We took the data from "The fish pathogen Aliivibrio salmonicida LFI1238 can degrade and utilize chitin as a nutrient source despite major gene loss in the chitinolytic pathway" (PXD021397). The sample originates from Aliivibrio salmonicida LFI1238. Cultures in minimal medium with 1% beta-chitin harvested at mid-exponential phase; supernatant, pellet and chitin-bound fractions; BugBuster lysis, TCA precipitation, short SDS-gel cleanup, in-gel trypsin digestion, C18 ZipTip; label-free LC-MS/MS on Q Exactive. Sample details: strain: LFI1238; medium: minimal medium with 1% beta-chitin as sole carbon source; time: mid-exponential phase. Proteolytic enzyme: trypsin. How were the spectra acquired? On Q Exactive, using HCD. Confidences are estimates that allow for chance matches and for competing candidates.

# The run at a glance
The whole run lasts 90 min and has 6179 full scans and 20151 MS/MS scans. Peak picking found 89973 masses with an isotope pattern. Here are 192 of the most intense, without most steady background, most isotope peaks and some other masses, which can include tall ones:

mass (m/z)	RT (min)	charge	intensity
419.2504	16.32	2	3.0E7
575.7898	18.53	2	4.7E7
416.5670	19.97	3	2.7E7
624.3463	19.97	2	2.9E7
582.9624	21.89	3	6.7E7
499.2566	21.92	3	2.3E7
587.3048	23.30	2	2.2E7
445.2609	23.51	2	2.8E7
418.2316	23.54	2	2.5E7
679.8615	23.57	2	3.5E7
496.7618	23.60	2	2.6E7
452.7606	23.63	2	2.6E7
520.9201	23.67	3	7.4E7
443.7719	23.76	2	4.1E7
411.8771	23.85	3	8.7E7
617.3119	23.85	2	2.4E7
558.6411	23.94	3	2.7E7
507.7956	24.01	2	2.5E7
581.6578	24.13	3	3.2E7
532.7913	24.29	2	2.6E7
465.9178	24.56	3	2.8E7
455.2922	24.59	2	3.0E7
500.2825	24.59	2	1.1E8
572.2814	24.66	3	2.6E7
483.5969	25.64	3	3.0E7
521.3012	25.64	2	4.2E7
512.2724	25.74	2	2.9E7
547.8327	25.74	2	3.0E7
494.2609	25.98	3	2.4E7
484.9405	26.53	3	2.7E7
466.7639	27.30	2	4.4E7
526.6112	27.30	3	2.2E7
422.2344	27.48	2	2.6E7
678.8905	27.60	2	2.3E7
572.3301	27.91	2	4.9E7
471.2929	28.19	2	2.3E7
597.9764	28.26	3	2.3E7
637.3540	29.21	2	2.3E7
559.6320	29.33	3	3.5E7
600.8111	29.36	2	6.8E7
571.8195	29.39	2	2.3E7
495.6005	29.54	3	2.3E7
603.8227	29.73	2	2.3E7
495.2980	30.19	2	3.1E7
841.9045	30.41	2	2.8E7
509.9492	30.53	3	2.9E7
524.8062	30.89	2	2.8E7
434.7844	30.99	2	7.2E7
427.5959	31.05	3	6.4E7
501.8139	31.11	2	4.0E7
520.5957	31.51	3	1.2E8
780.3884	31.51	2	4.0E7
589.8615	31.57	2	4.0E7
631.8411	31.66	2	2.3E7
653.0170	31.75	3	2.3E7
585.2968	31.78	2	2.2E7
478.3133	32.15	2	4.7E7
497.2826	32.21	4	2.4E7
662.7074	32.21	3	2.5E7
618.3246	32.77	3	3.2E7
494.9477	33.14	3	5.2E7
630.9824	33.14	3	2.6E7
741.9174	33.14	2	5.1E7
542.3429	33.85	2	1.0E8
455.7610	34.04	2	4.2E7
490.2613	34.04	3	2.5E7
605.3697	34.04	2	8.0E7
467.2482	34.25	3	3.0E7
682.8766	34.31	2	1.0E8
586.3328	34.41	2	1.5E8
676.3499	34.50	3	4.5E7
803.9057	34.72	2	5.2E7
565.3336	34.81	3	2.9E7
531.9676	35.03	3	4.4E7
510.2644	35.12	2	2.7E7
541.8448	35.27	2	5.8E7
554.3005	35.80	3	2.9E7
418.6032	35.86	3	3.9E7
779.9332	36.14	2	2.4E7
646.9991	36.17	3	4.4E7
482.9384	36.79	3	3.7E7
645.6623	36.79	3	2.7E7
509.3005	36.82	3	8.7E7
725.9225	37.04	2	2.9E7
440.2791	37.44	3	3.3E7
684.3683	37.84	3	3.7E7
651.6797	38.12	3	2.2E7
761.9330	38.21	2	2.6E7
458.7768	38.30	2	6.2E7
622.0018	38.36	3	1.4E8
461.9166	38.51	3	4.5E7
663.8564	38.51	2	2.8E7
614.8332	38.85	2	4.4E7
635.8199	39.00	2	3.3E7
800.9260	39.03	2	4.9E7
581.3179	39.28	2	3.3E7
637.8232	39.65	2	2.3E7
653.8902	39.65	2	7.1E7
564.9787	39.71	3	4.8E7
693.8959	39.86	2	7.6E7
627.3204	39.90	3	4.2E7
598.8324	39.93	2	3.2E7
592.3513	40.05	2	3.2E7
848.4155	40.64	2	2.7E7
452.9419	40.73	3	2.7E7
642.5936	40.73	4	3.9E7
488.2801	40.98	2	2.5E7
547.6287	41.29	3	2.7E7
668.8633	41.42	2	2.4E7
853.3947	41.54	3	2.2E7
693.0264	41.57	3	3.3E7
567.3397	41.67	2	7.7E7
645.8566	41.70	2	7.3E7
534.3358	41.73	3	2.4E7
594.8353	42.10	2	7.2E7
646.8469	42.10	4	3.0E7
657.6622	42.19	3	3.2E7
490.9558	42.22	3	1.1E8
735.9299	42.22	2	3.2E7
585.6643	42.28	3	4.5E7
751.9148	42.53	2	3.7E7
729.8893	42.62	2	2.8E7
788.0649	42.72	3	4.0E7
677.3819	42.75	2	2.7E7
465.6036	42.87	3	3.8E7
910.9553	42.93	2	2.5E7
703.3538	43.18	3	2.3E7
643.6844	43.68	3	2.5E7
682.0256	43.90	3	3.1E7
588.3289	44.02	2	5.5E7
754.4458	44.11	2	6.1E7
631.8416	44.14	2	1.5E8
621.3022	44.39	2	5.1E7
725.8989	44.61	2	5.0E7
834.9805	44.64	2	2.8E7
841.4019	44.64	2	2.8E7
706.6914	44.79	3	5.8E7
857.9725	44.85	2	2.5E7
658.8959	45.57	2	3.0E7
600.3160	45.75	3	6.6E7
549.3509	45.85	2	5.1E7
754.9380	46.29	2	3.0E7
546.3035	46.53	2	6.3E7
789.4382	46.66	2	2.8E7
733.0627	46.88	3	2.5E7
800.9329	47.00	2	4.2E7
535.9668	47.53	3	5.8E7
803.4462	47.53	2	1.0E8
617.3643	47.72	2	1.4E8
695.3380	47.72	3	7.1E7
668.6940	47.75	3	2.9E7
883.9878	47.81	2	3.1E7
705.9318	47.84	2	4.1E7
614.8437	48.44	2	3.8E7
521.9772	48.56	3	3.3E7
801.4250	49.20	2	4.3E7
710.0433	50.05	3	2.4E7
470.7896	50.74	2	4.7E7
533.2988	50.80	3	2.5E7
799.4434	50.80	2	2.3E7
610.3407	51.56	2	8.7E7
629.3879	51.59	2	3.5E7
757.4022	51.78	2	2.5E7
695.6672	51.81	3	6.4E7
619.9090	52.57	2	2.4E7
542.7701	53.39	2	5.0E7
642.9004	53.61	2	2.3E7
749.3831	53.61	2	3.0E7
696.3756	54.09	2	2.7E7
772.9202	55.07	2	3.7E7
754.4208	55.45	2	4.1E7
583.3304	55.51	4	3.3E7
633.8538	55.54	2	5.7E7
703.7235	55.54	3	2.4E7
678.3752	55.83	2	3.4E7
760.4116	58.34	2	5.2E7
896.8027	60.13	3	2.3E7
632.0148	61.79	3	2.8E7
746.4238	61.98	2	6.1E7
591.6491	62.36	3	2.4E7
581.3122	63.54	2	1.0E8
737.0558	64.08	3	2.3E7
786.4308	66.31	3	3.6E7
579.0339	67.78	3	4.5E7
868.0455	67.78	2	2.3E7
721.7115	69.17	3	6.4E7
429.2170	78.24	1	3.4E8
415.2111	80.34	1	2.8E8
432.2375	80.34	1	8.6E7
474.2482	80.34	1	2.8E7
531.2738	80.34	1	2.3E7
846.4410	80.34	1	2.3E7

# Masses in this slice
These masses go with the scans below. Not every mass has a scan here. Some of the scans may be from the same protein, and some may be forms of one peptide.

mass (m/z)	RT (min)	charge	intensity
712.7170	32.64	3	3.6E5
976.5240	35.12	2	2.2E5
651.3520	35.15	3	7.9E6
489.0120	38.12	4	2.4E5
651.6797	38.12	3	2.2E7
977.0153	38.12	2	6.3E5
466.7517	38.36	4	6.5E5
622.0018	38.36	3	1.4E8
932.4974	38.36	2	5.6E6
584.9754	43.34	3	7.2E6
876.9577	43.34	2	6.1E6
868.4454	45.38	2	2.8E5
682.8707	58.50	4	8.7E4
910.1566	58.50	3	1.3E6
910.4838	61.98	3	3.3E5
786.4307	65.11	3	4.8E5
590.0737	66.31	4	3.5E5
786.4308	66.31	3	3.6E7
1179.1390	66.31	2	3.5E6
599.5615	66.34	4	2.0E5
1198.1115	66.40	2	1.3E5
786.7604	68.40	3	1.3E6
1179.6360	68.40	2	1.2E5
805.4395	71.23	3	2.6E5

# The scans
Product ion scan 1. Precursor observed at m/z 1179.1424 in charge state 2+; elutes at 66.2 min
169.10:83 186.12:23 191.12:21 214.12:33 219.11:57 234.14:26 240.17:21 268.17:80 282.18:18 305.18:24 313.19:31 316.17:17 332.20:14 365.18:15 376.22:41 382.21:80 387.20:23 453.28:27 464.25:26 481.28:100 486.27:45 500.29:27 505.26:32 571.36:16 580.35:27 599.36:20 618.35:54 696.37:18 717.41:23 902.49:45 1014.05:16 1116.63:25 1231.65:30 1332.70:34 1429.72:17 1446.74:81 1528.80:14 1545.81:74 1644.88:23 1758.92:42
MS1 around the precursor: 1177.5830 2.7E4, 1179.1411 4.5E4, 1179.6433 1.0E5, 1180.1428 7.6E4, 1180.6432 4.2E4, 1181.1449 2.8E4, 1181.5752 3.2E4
Matched peaks: int PA at 169.10, int VN-CO at 186.12, a(2) at 191.12, int VN at 214.12, b(2) at 219.11, y(2) at 234.14, int PAV at 268.17, int ALP at 282.18, y(3) at 305.18, int VNV at 313.19, b(3) at 332.20, y(4) at 376.22, int PAVN at 382.21, int PAVNV at 481.28, b(5) at 500.29, y(5) at 505.26, a(6) at 571.36, int PAVNVV at 580.35, b(6) at 599.36, y(6) at 618.35, b(7)-NH3 at 696.37, y(7) at 717.41, y(9) at 902.49, y(11) at 1116.63, y(12) at 1231.65, y(13) at 1332.70, y(14)-NH3 at 1429.72, y(14) at 1446.74, y(15)-NH3 at 1528.80, y(15) at 1545.81, y(16) at 1644.88, y(17) at 1758.92
Top candidate: FALPAVNVVNTDTINAVLEAASK
Reliability: 99%

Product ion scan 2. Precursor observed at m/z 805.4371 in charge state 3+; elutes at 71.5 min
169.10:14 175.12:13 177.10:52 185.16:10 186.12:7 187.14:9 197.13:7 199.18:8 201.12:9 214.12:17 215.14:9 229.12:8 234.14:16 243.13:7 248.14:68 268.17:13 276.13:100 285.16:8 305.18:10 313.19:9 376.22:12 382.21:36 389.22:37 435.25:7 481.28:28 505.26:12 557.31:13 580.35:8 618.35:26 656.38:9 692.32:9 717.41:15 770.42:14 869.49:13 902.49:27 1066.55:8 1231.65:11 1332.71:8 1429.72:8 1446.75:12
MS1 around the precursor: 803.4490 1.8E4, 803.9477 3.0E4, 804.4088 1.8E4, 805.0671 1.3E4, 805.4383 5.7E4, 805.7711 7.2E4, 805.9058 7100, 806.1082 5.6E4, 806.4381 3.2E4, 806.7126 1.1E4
Compared with scan 1, the neutral mass is about 57.02 Da heavier. Recurring here: scan 1's y(4), y(5), y(6), y(7), y(9), y(12), y(13) and y(14). Moved by the same mass: that scan's b(2) to 276.13, b(3) to 389.22, b(5) to 557.31, b(6) to 656.38.
Matched peaks: int PA at 169.10, a(1) at 177.10, int VN-CO at 186.12, int TI-CO at 187.14, int TI-H2O at 197.13, int VN at 214.12, int TI at 215.14, y(2) at 234.14, int LE at 243.13, a(2) at 248.14, int PAV at 268.17, b(2) at 276.13, int AVN at 285.16, y(3) at 305.18, int VNV at 313.19, y(4) at 376.22, int PAVN at 382.21, b(3) at 389.22, int PAVNV at 481.28, y(5) at 505.26, b(5) at 557.31, int PAVNVV at 580.35, y(6) at 618.35, b(6) at 656.38, y(7) at 717.41, b(7) at 770.42, b(8) at 869.49, y(9) at 902.49, y(12) at 1231.65, y(13) at 1332.71, y(14)-NH3 at 1429.72, y(14) at 1446.75
Top candidate: (+57.02)-FALPAVNVVNTDTINAVLEAASK
Reliability: 75%

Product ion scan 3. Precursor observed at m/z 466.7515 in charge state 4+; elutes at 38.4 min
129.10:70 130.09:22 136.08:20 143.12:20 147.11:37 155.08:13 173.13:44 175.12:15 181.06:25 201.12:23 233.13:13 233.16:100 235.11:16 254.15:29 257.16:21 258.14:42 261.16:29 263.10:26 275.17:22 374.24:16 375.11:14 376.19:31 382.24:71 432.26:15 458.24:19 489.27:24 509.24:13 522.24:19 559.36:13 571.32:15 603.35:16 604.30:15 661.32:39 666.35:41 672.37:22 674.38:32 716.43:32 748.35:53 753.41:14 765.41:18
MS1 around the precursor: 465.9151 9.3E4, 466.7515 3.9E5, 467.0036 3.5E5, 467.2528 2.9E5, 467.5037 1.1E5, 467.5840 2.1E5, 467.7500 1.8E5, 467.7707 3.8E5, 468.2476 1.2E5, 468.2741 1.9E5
Matched peaks: y(1)-H2O at 129.10, y(1)-NH3 at 130.09, y(1) at 147.11, a(2) at 233.16, int PGV at 254.15, y(2)-H2O at 257.16, y(2)-NH3 at 258.14, b(2) at 261.16, y(2) at 275.17, y(3) at 374.24, int SGDD at 375.11, b(3) at 376.19, int VKPG at 382.24, y(4) at 489.27, int FDFV at 509.24, y(5) at 604.30, y(6) at 661.32, y(7) at 748.35
Top candidate: IFDFVKPGVISGDDVQK
Reliability: 99%

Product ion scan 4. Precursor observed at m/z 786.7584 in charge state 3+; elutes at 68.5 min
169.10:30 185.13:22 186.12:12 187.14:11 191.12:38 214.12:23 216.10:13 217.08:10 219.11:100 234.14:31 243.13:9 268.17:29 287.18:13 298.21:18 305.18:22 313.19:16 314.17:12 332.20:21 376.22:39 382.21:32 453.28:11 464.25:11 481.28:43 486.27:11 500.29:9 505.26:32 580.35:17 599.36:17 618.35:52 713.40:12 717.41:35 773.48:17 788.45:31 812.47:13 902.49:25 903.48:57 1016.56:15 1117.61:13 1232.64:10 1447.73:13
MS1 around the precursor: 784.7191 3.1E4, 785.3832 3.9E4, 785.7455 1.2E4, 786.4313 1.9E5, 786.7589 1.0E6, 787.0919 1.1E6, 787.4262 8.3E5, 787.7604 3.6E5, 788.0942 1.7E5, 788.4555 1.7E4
Relative to scan 1, the neutral mass is about 0.98 Da heavier. Shared peaks include that scan's b(5), b(6), y(2), y(3), y(4), y(5), y(6) and y(7). Moved by the same mass: scan 1's y(9) to 903.48, y(11) to 1117.61, y(12) to 1232.64, y(14) to 1447.73.
Matched peaks: int PA at 169.10, int AL at 185.13, int VN-CO at 186.12, a(2) at 191.12, int VN at 214.12, int NT at 216.10, int TD at 217.08, b(2) at 219.11, y(2) at 234.14, int LE at 243.13, int PAV at 268.17, y(3)-H2O at 287.18, y(3) at 305.18, int VNV at 313.19, int LEA at 314.17, b(3) at 332.20, y(4) at 376.22, int PAVN at 382.21, int PAVNV at 481.28, b(5) at 500.29, y(5) at 505.26, int PAVNVV at 580.35, b(6) at 599.36, y(6) at 618.35, b(7) at 713.40, y(7) at 717.41, y(8) at 788.45, b(8) at 812.47, y(9) at 903.48, y(10) at 1016.56, y(11) at 1117.61, y(12) at 1232.64, y(14) at 1447.73
Top candidate: FALPAVNVVNTDTIN(+0.98)AVLEAASK
Reliability: 99%

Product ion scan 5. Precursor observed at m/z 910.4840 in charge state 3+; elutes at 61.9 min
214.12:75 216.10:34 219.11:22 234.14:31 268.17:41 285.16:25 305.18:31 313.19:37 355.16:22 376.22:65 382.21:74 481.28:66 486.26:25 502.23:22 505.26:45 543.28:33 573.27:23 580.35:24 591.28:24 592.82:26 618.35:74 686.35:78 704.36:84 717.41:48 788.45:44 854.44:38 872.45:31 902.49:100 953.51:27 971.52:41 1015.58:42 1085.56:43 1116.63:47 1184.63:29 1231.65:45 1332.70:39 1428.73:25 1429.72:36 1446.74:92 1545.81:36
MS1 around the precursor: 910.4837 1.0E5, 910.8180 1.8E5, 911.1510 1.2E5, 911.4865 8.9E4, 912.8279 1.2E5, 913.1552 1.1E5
Compared with scan 4, the neutral mass is about 371.18 Da heavier. Shared peaks include that scan's y(2), y(3), y(4), y(5), y(6), y(7) and y(8).
Matched peaks: int VN at 214.12, int NT at 216.10, int FA at 219.11, y(2) at 234.14, int PAV at 268.17, int AVN at 285.16, y(3) at 305.18, int VNV at 313.19, b(3)-H2O at 355.16, y(4) at 376.22, int PAVN at 382.21, int PAVNV at 481.28, b(9)++ at 486.26, b(4)-H2O at 502.23, y(5) at 505.26, b(10)++ at 543.28, b(5)-H2O at 573.27, int PAVNVV at 580.35, b(5) at 591.28, b(11)++ at 592.82, y(6) at 618.35, b(6)-H2O at 686.35, b(6) at 704.36, y(7) at 717.41, y(8) at 788.45, b(8)-H2O at 854.44, b(8) at 872.45, y(9) at 902.49, b(9)-H2O at 953.51, b(9) at 971.52, y(10) at 1015.58, b(10) at 1085.56, y(11) at 1116.63, b(11) at 1184.63, y(12) at 1231.65, y(13) at 1332.70, y(14)-H2O at 1428.73, y(14)-NH3 at 1429.72, y(14) at 1446.74, y(15) at 1545.81
Top candidate: EN(+0.98)KFALPAVNVVNTDTINAVLEAASK
Reliability: 95%

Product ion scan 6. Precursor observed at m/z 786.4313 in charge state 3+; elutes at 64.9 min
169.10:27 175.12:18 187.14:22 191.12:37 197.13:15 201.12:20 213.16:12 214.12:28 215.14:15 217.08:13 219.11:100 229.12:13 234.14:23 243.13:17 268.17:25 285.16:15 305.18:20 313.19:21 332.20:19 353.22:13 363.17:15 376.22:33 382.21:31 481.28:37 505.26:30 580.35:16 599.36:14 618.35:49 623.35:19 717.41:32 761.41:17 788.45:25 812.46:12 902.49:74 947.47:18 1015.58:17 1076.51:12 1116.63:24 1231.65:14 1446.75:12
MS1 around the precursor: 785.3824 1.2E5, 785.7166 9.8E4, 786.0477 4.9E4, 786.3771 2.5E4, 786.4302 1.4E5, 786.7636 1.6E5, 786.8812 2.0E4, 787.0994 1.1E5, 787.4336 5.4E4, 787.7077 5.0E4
Same neutral mass as scan 1, in a different charge state. Recurring here: scan 1's y(4), y(5), y(6), y(7), y(9), y(11), y(12) and y(14).
Matched peaks: int PA at 169.10, int TI-CO at 187.14, a(2) at 191.12, int TI-H2O at 197.13, int VL at 213.16, int VN at 214.12, int TI at 215.14, int TD at 217.08, b(2) at 219.11, y(2) at 234.14, int LE at 243.13, int PAV at 268.17, int AVN at 285.16, y(3) at 305.18, int VNV at 313.19, b(3) at 332.20, int ALPA at 353.22, y(4) at 376.22, int PAVN at 382.21, int PAVNV at 481.28, y(5) at 505.26, int PAVNVV at 580.35, b(6) at 599.36, y(6) at 618.35, y(7) at 717.41, y(8) at 788.45, b(8) at 812.46, y(9) at 902.49, y(10) at 1015.58, y(11) at 1116.63, y(12) at 1231.65, y(14) at 1446.75
Top candidate: FALPAVNVVNTDTINAVLEAASK
Reliability: 99%

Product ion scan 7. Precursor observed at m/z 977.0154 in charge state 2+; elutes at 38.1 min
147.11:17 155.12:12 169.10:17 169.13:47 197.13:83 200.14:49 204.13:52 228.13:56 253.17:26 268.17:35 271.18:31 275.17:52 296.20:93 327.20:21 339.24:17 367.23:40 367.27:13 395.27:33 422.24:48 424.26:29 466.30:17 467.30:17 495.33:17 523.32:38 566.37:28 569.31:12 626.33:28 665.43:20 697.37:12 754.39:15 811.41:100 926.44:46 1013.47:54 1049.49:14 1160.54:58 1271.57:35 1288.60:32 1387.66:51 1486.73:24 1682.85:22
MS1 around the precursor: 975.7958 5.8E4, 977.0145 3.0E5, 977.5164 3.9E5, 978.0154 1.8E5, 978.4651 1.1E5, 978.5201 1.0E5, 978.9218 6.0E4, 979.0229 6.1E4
Matched peaks: y(1) at 147.11, int AP at 169.10, int PV-CO at 169.13, int PV at 197.13, b(2) at 200.14, y(2) at 204.13, int VQ at 228.13, b(3)-H2O at 253.17, int APV at 268.17, b(3) at 271.18, y(3) at 275.17, int PVV at 296.20, int VVQ at 327.20, int APVV at 367.23, int PVVV at 395.27, y(4) at 422.24, b(5) at 467.30, int PVVVQ at 523.32, b(6) at 566.37, y(5) at 569.31, y(6) at 626.33, b(7) at 665.43, y(7) at 697.37, y(8) at 754.39, y(9) at 811.41, y(10) at 926.44, y(11) at 1013.47, y(12) at 1160.54, y(13)-NH3 at 1271.57, y(13) at 1288.60, y(14) at 1387.66, y(15) at 1486.73, y(17) at 1682.85
Top candidate: AKAPVVVQFSN(+0.98)GGAGFFAGK
Reliability: 99%

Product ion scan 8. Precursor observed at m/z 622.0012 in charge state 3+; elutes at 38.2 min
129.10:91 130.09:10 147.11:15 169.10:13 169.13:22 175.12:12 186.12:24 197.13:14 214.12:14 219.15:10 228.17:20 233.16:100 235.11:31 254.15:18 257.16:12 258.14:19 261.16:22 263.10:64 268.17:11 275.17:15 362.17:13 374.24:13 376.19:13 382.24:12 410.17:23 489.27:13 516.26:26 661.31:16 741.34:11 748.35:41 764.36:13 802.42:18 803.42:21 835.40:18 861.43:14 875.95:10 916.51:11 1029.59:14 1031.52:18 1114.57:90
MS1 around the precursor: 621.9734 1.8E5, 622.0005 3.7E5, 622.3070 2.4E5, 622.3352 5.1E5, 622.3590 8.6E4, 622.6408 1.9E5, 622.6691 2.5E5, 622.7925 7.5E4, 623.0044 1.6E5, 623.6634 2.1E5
Same neutral mass as scan 3, at another charge and at about the same time. Shared peaks include that scan's b(2), b(3), y(1), y(2), y(3), y(4), y(6) and y(7).
Matched peaks: y(1)-H2O at 129.10, y(1)-NH3 at 130.09, y(1) at 147.11, int VK at 228.17, a(2) at 233.16, int FD-CO at 235.11, int PGV at 254.15, y(2)-H2O at 257.16, y(2)-NH3 at 258.14, b(2) at 261.16, int FD at 263.10, y(2) at 275.17, int DFV at 362.17, y(3) at 374.24, b(3) at 376.19, int VKPG at 382.24, int FDF at 410.17, y(4) at 489.27, y(6) at 661.31, y(7) at 748.35, y(15)++ at 802.42, y(8) at 861.43, y(16)++ at 875.95, y(11) at 1114.57
Top candidate: IFDFVKPGVISGDDVQK
Reliability: 99%

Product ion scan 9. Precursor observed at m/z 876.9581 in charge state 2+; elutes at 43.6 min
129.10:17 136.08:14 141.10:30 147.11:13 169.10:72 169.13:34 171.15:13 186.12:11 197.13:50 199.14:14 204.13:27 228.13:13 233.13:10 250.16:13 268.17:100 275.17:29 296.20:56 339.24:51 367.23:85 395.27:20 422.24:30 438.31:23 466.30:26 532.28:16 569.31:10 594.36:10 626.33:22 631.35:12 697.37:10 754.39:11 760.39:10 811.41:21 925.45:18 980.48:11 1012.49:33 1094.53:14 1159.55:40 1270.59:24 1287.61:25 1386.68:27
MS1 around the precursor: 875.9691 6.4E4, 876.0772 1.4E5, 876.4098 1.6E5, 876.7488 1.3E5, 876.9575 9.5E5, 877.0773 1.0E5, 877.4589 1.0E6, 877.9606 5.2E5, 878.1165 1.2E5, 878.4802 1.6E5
Compared with scan 7, the neutral mass is about 200.11 Da lighter. Shared peaks include scan 7's y(2), y(3), y(4), y(5), y(6), y(7), y(8) and y(9).
Matched peaks: y(1)-H2O at 129.10, a(2) at 141.10, y(1) at 147.11, b(2) at 169.10, int PV-CO at 169.13, int VV-CO at 171.15, y(2)-H2O at 186.12, int PV at 197.13, int VV at 199.14, y(2) at 204.13, int VQ at 228.13, b(3)-H2O at 250.16, b(3) at 268.17, y(3) at 275.17, int PVV at 296.20, a(4) at 339.24, b(4) at 367.23, int PVVV at 395.27, y(4) at 422.24, a(5) at 438.31, b(5) at 466.30, y(5) at 569.31, b(6) at 594.36, y(6) at 626.33, y(7) at 697.37, y(8) at 754.39, y(9) at 811.41, y(10) at 925.45, y(11) at 1012.49, y(12) at 1159.55, y(13)-NH3 at 1270.59, y(13) at 1287.61, y(14) at 1386.68
Top candidate: APVVVQFSNGGAGFFAGK
Reliability: 99%

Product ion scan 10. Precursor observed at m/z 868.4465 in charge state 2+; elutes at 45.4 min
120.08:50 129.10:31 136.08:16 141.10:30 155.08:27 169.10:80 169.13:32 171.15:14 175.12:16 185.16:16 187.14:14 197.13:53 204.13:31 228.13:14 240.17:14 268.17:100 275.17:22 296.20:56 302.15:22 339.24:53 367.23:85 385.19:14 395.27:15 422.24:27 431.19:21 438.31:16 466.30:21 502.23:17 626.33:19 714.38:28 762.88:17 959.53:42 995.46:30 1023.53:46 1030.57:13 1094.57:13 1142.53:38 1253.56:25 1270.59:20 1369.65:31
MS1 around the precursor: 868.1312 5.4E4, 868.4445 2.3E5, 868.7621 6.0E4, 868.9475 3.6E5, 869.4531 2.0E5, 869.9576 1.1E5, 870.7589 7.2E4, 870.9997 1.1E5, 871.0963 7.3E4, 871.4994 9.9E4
Relative to scan 9, the neutral mass is about 17.02 Da lighter. Recurring here: scan 9's b(2), b(3), b(4), b(5), y(2), y(3), y(4) and y(6). Shifted by that mass: that scan's y(11) to 995.46, y(12) to 1142.53, y(13) to 1270.59, y(14) to 1369.65.
Matched peaks: imm. F at 120.08, y(1)-H2O at 129.10, a(2) at 141.10, b(2) at 169.10, int PV-CO at 169.13, int PV at 197.13, y(2) at 204.13, int VQ at 228.13, a(3) at 240.17, b(3) at 268.17, y(3) at 275.17, int PVV at 296.20, a(4) at 339.24, b(4) at 367.23, int PVVV at 395.27, y(4) at 422.24, a(5) at 438.31, b(5) at 466.30, y(6) at 626.33, y(11) at 995.46, y(12) at 1142.53, y(13)-NH3 at 1253.56, y(13) at 1270.59, y(14) at 1369.65
Top candidate: APVVVQFSN(-17.03)GGAGFFAGK
Reliability: 70%

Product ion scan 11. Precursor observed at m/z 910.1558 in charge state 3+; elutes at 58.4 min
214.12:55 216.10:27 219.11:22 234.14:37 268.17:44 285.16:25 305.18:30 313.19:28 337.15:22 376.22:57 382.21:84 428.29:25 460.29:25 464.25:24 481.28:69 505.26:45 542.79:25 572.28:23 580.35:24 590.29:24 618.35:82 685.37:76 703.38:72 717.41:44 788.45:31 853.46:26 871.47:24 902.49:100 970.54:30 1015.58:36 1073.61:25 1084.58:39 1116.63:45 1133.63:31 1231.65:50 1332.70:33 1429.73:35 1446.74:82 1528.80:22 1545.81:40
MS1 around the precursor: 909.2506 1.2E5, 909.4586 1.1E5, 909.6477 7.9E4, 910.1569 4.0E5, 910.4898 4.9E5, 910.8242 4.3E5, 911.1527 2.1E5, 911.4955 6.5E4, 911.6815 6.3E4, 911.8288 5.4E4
Against scan 5, the neutral mass is about 0.98 Da lighter. The peaks in common include scan 5's y(8), y(9), y(10), y(11), y(12), y(13), y(14) and y(15). Moved by the same mass: that scan's b(5) to 590.29, b(6) to 703.38, b(8) to 871.47, b(9) to 970.54, b(10) to 1084.58.
Matched peaks: int VN at 214.12, a(2) at 216.10, int FA at 219.11, y(2) at 234.14, int PAV at 268.17, int AVN at 285.16, y(3) at 305.18, int VNV at 313.19, y(4) at 376.22, int PAVN at 382.21, int KFAL at 460.29, int PAVNV at 481.28, y(5) at 505.26, b(10)++ at 542.79, b(5)-H2O at 572.28, int PAVNVV at 580.35, b(5) at 590.29, y(6) at 618.35, b(6)-H2O at 685.37, b(6) at 703.38, y(7) at 717.41, y(8) at 788.45, b(8)-H2O at 853.46, b(8) at 871.47, y(9) at 902.49, b(9) at 970.54, y(10) at 1015.58, b(10) at 1084.58, y(11) at 1116.63, y(12) at 1231.65, y(13) at 1332.70, y(14)-NH3 at 1429.73, y(14) at 1446.74, y(15)-NH3 at 1528.80, y(15) at 1545.81
Top candidate: ENKFALPAVNVVNTDTINAVLEAASK
Reliability: 99%

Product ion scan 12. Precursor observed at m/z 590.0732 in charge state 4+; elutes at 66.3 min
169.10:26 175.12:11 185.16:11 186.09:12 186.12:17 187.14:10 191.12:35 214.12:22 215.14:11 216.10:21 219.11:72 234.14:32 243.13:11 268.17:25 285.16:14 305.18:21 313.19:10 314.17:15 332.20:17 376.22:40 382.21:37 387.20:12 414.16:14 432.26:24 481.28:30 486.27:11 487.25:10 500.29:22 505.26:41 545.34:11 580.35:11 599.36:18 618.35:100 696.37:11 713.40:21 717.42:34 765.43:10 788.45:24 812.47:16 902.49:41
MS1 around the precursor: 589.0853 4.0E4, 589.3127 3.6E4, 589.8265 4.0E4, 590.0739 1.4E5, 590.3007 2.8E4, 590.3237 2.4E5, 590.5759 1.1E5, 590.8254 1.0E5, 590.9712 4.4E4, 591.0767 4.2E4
The same neutral mass as scan 1, at another charge and at about the same time. Shared peaks include that scan's b(6), y(2), y(3), y(4), y(5), y(6), y(7) and y(9).
Matched peaks: int PA at 169.10, int NA at 186.09, int VN-CO at 186.12, int TI-CO at 187.14, a(2) at 191.12, int VN at 214.12, int TI at 215.14, int NT at 216.10, b(2) at 219.11, y(2) at 234.14, int LE at 243.13, int PAV at 268.17, int AVN at 285.16, y(3) at 305.18, int VNV at 313.19, int LEA at 314.17, b(3) at 332.20, y(4) at 376.22, int PAVN at 382.21, int PAVNV at 481.28, y(5)-H2O at 487.25, b(5) at 500.29, y(5) at 505.26, int PAVNVV at 580.35, b(6) at 599.36, y(6) at 618.35, b(7)-NH3 at 696.37, b(7) at 713.40, y(7) at 717.42, y(8) at 788.45, b(8) at 812.47, y(9) at 902.49
Top candidate: FALPAVNVVNTDTINAVLEAASK
Reliability: 99%

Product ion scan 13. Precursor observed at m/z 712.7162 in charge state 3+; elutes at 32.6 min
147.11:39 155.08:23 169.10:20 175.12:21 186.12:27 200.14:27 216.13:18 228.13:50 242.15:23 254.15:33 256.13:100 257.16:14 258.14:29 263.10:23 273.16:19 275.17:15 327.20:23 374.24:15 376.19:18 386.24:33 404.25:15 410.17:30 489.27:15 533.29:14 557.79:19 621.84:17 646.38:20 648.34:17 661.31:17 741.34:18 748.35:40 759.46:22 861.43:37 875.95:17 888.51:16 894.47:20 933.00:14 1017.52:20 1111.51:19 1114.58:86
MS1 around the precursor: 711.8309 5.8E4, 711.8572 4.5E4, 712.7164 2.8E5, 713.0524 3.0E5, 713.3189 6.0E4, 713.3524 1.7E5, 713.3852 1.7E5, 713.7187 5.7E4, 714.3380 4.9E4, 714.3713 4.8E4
Matched peaks: y(1) at 147.11, int PG at 155.08, int VQ-CO at 200.14, int VQ at 228.13, int PGV at 254.15, b(2)-NH3 at 256.13, y(2)-H2O at 257.16, y(2)-NH3 at 258.14, int FD at 263.10, b(2) at 273.16, y(2) at 275.17, y(3) at 374.24, int IFD at 376.19, b(3) at 386.24, int FDF at 410.17, y(4) at 489.27, y(11)++ at 557.79, y(12)++ at 621.84, b(5) at 648.34, y(6) at 661.31, y(7) at 748.35, y(8) at 861.43, y(16)++ at 875.95, b(7) at 894.47, y(10) at 1017.52, y(11) at 1114.58
Top candidate: (+57.02)-SKIFDFVKPGVISGDDVQK
Reliability: 45%
Competing matches: SK(+57.02)IFDFVKPGVISGDDVQK, 25%
Localization is not certain.

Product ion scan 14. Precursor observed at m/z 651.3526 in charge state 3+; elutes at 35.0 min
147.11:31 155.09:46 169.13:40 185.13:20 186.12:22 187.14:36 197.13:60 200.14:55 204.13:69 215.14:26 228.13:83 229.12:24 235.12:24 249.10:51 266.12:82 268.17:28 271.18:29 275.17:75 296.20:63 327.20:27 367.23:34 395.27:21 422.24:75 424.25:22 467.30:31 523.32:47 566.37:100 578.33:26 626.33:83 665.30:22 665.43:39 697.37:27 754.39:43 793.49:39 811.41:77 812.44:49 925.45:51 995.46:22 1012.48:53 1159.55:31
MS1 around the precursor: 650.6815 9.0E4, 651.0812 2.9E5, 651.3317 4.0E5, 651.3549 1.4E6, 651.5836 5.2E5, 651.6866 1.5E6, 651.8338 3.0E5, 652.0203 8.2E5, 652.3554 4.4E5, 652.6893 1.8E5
Relative to scan 7, this peptide measures about 0.98 Da lighter. Shared peaks include scan 7's y(1), y(2), y(3), y(4), y(6), y(7), y(8) and y(9). Shifted by that mass: that scan's y(10) to 925.45, y(11) to 1012.48, y(12) to 1159.55.
Matched peaks: y(1) at 147.11, int PV-CO at 169.13, y(2)-H2O at 186.12, int PV at 197.13, b(2) at 200.14, y(2) at 204.13, int VQ at 228.13, int APV at 268.17, b(3) at 271.18, y(3) at 275.17, int PVV at 296.20, int VVQ at 327.20, int APVV at 367.23, int PVVV at 395.27, y(4) at 422.24, b(5) at 467.30, int PVVVQ at 523.32, b(6) at 566.37, y(6) at 626.33, b(7) at 665.43, y(7) at 697.37, y(8) at 754.39, b(8) at 793.49, y(9) at 811.41, y(10) at 925.45, y(11)-NH3 at 995.46, y(11) at 1012.48, y(12) at 1159.55
Top candidate: AKAPVVVQFSNGGAGFFAGK
Reliability: 99%

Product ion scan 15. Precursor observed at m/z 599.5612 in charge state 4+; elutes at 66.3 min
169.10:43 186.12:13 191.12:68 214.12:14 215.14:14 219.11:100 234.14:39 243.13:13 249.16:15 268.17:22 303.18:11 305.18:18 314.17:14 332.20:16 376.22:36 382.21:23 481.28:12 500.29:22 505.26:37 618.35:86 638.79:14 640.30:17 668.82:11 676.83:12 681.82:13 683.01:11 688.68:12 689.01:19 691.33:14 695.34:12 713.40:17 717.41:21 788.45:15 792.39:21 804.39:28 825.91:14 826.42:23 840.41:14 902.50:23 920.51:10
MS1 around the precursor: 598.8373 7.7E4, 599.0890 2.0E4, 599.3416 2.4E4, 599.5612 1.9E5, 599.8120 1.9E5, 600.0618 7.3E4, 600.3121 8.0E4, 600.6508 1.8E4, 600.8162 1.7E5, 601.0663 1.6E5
Relative to scan 6, this peptide measures about 37.94 Da heavier. Shared peaks include that scan's y(2), y(3), y(4), y(5), y(6), y(7), y(8) and y(9).
Matched peaks: int PA at 169.10, int VN-CO at 186.12, a(2) at 191.12, int VN at 214.12, int TI at 215.14, b(2) at 219.11, y(2) at 234.14, int LE at 243.13, int PAV at 268.17, y(3) at 305.18, int LEA at 314.17, b(3) at 332.20, y(4) at 376.22, int PAVN at 382.21, int PAVNV at 481.28, b(5) at 500.29, y(5) at 505.26, y(6) at 618.35, b(7) at 713.40, y(7) at 717.41, y(8) at 788.45, y(15)++ at 792.39, y(9) at 902.50
Top candidate: FALPAVNVVNTDTINAVLEAASK and a calcium ion in place of two protons (+37.947 Da), position not fixed by the fragments
Reliability: 90%

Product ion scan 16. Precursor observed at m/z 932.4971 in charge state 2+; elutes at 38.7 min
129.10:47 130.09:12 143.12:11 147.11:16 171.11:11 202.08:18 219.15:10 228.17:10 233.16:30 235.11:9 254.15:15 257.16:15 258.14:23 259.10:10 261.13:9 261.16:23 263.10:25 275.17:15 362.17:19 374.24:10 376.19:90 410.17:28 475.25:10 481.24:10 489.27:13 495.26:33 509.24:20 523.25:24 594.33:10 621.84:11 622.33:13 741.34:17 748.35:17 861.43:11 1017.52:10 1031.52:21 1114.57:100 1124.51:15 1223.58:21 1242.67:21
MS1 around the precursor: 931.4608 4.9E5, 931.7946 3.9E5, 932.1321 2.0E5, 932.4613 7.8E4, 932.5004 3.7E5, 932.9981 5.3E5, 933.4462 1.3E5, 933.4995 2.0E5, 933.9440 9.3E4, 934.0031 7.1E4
Same neutral mass as scan 8, in a different charge state and at about the same time. Shared peaks include scan 8's b(3), y(1), y(2), y(3), y(4), y(7), y(8) and y(11).
Matched peaks: y(1)-H2O at 129.10, y(1)-NH3 at 130.09, y(1) at 147.11, int VK at 228.17, a(2) at 233.16, int FD-CO at 235.11, int PGV at 254.15, y(2)-H2O at 257.16, y(2)-NH3 at 258.14, b(2) at 261.16, int FD at 263.10, y(2) at 275.17, int DFV at 362.17, y(3) at 374.24, b(3) at 376.19, int FDF at 410.17, y(4) at 489.27, a(4) at 495.26, int FDFV at 509.24, b(4) at 523.25, a(5) at 594.33, y(12)++ at 621.84, b(5) at 622.33, y(7) at 748.35, y(8) at 861.43, y(10) at 1017.52, y(11) at 1114.57, y(12) at 1242.67
Top candidate: IFDFVKPGVISGDDVQK
Reliability: 99%

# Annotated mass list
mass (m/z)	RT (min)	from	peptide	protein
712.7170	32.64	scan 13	(+57.02)-SKIFDFVKPGVISGDDVQK (only a guess)	fbaA, if the peptide is right
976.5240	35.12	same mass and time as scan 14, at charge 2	AKAPVVVQFSNGGAGFFAGK	fbaA
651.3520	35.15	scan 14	AKAPVVVQFSNGGAGFFAGK	fbaA
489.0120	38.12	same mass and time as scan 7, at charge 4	AKAPVVVQFSN(+0.98)GGAGFFAGK	fbaA
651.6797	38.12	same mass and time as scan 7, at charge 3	AKAPVVVQFSN(+0.98)GGAGFFAGK	fbaA
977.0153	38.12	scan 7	AKAPVVVQFSN(+0.98)GGAGFFAGK	fbaA
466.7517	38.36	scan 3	IFDFVKPGVISGDDVQK	fbaA
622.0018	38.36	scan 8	IFDFVKPGVISGDDVQK	fbaA
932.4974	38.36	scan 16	IFDFVKPGVISGDDVQK	fbaA
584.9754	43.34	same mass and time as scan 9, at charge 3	APVVVQFSNGGAGFFAGK	fbaA
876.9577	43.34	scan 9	APVVVQFSNGGAGFFAGK	fbaA
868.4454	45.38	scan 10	APVVVQFSN(-17.03)GGAGFFAGK (uncertain)	fbaA, if the peptide is right
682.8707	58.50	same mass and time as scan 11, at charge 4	ENKFALPAVNVVNTDTINAVLEAASK	fbaA
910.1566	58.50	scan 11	ENKFALPAVNVVNTDTINAVLEAASK	fbaA
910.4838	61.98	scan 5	EN(+0.98)KFALPAVNVVNTDTINAVLEAASK	fbaA
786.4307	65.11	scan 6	FALPAVNVVNTDTINAVLEAASK	fbaA
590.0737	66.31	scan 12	FALPAVNVVNTDTINAVLEAASK	fbaA
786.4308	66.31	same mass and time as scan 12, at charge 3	FALPAVNVVNTDTINAVLEAASK	fbaA
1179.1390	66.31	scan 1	FALPAVNVVNTDTINAVLEAASK	fbaA
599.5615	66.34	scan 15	FALPAVNVVNTDTINAVLEAASK with a calcium ion in place of two protons (+37.947 Da); the site is not settled	fbaA
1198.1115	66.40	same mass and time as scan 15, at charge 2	FALPAVNVVNTDTINAVLEAASK plus a calcium ion in place of two protons (+37.947 Da), site not determined	fbaA
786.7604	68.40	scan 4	FALPAVNVVNTDTIN(+0.98)AVLEAASK	fbaA
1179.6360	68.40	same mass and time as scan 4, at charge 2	FALPAVNVVNTDTIN(+0.98)AVLEAASK	fbaA
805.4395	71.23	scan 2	(+57.02)-FALPAVNVVNTDTINAVLEAASK (uncertain)	fbaA, if the peptide is right

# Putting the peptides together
- Scans 1, 3, 4, 5, 6, 7, 8, 9, 11, 12, 14, 15 and 16: 5 peptides of Fructose-bisphosphate aldolase (fbaA, B6EMW3). These scans cover residues 4-20 and 27-72 of its 358 residues. Scans 2, 10 and 13 may belong here too.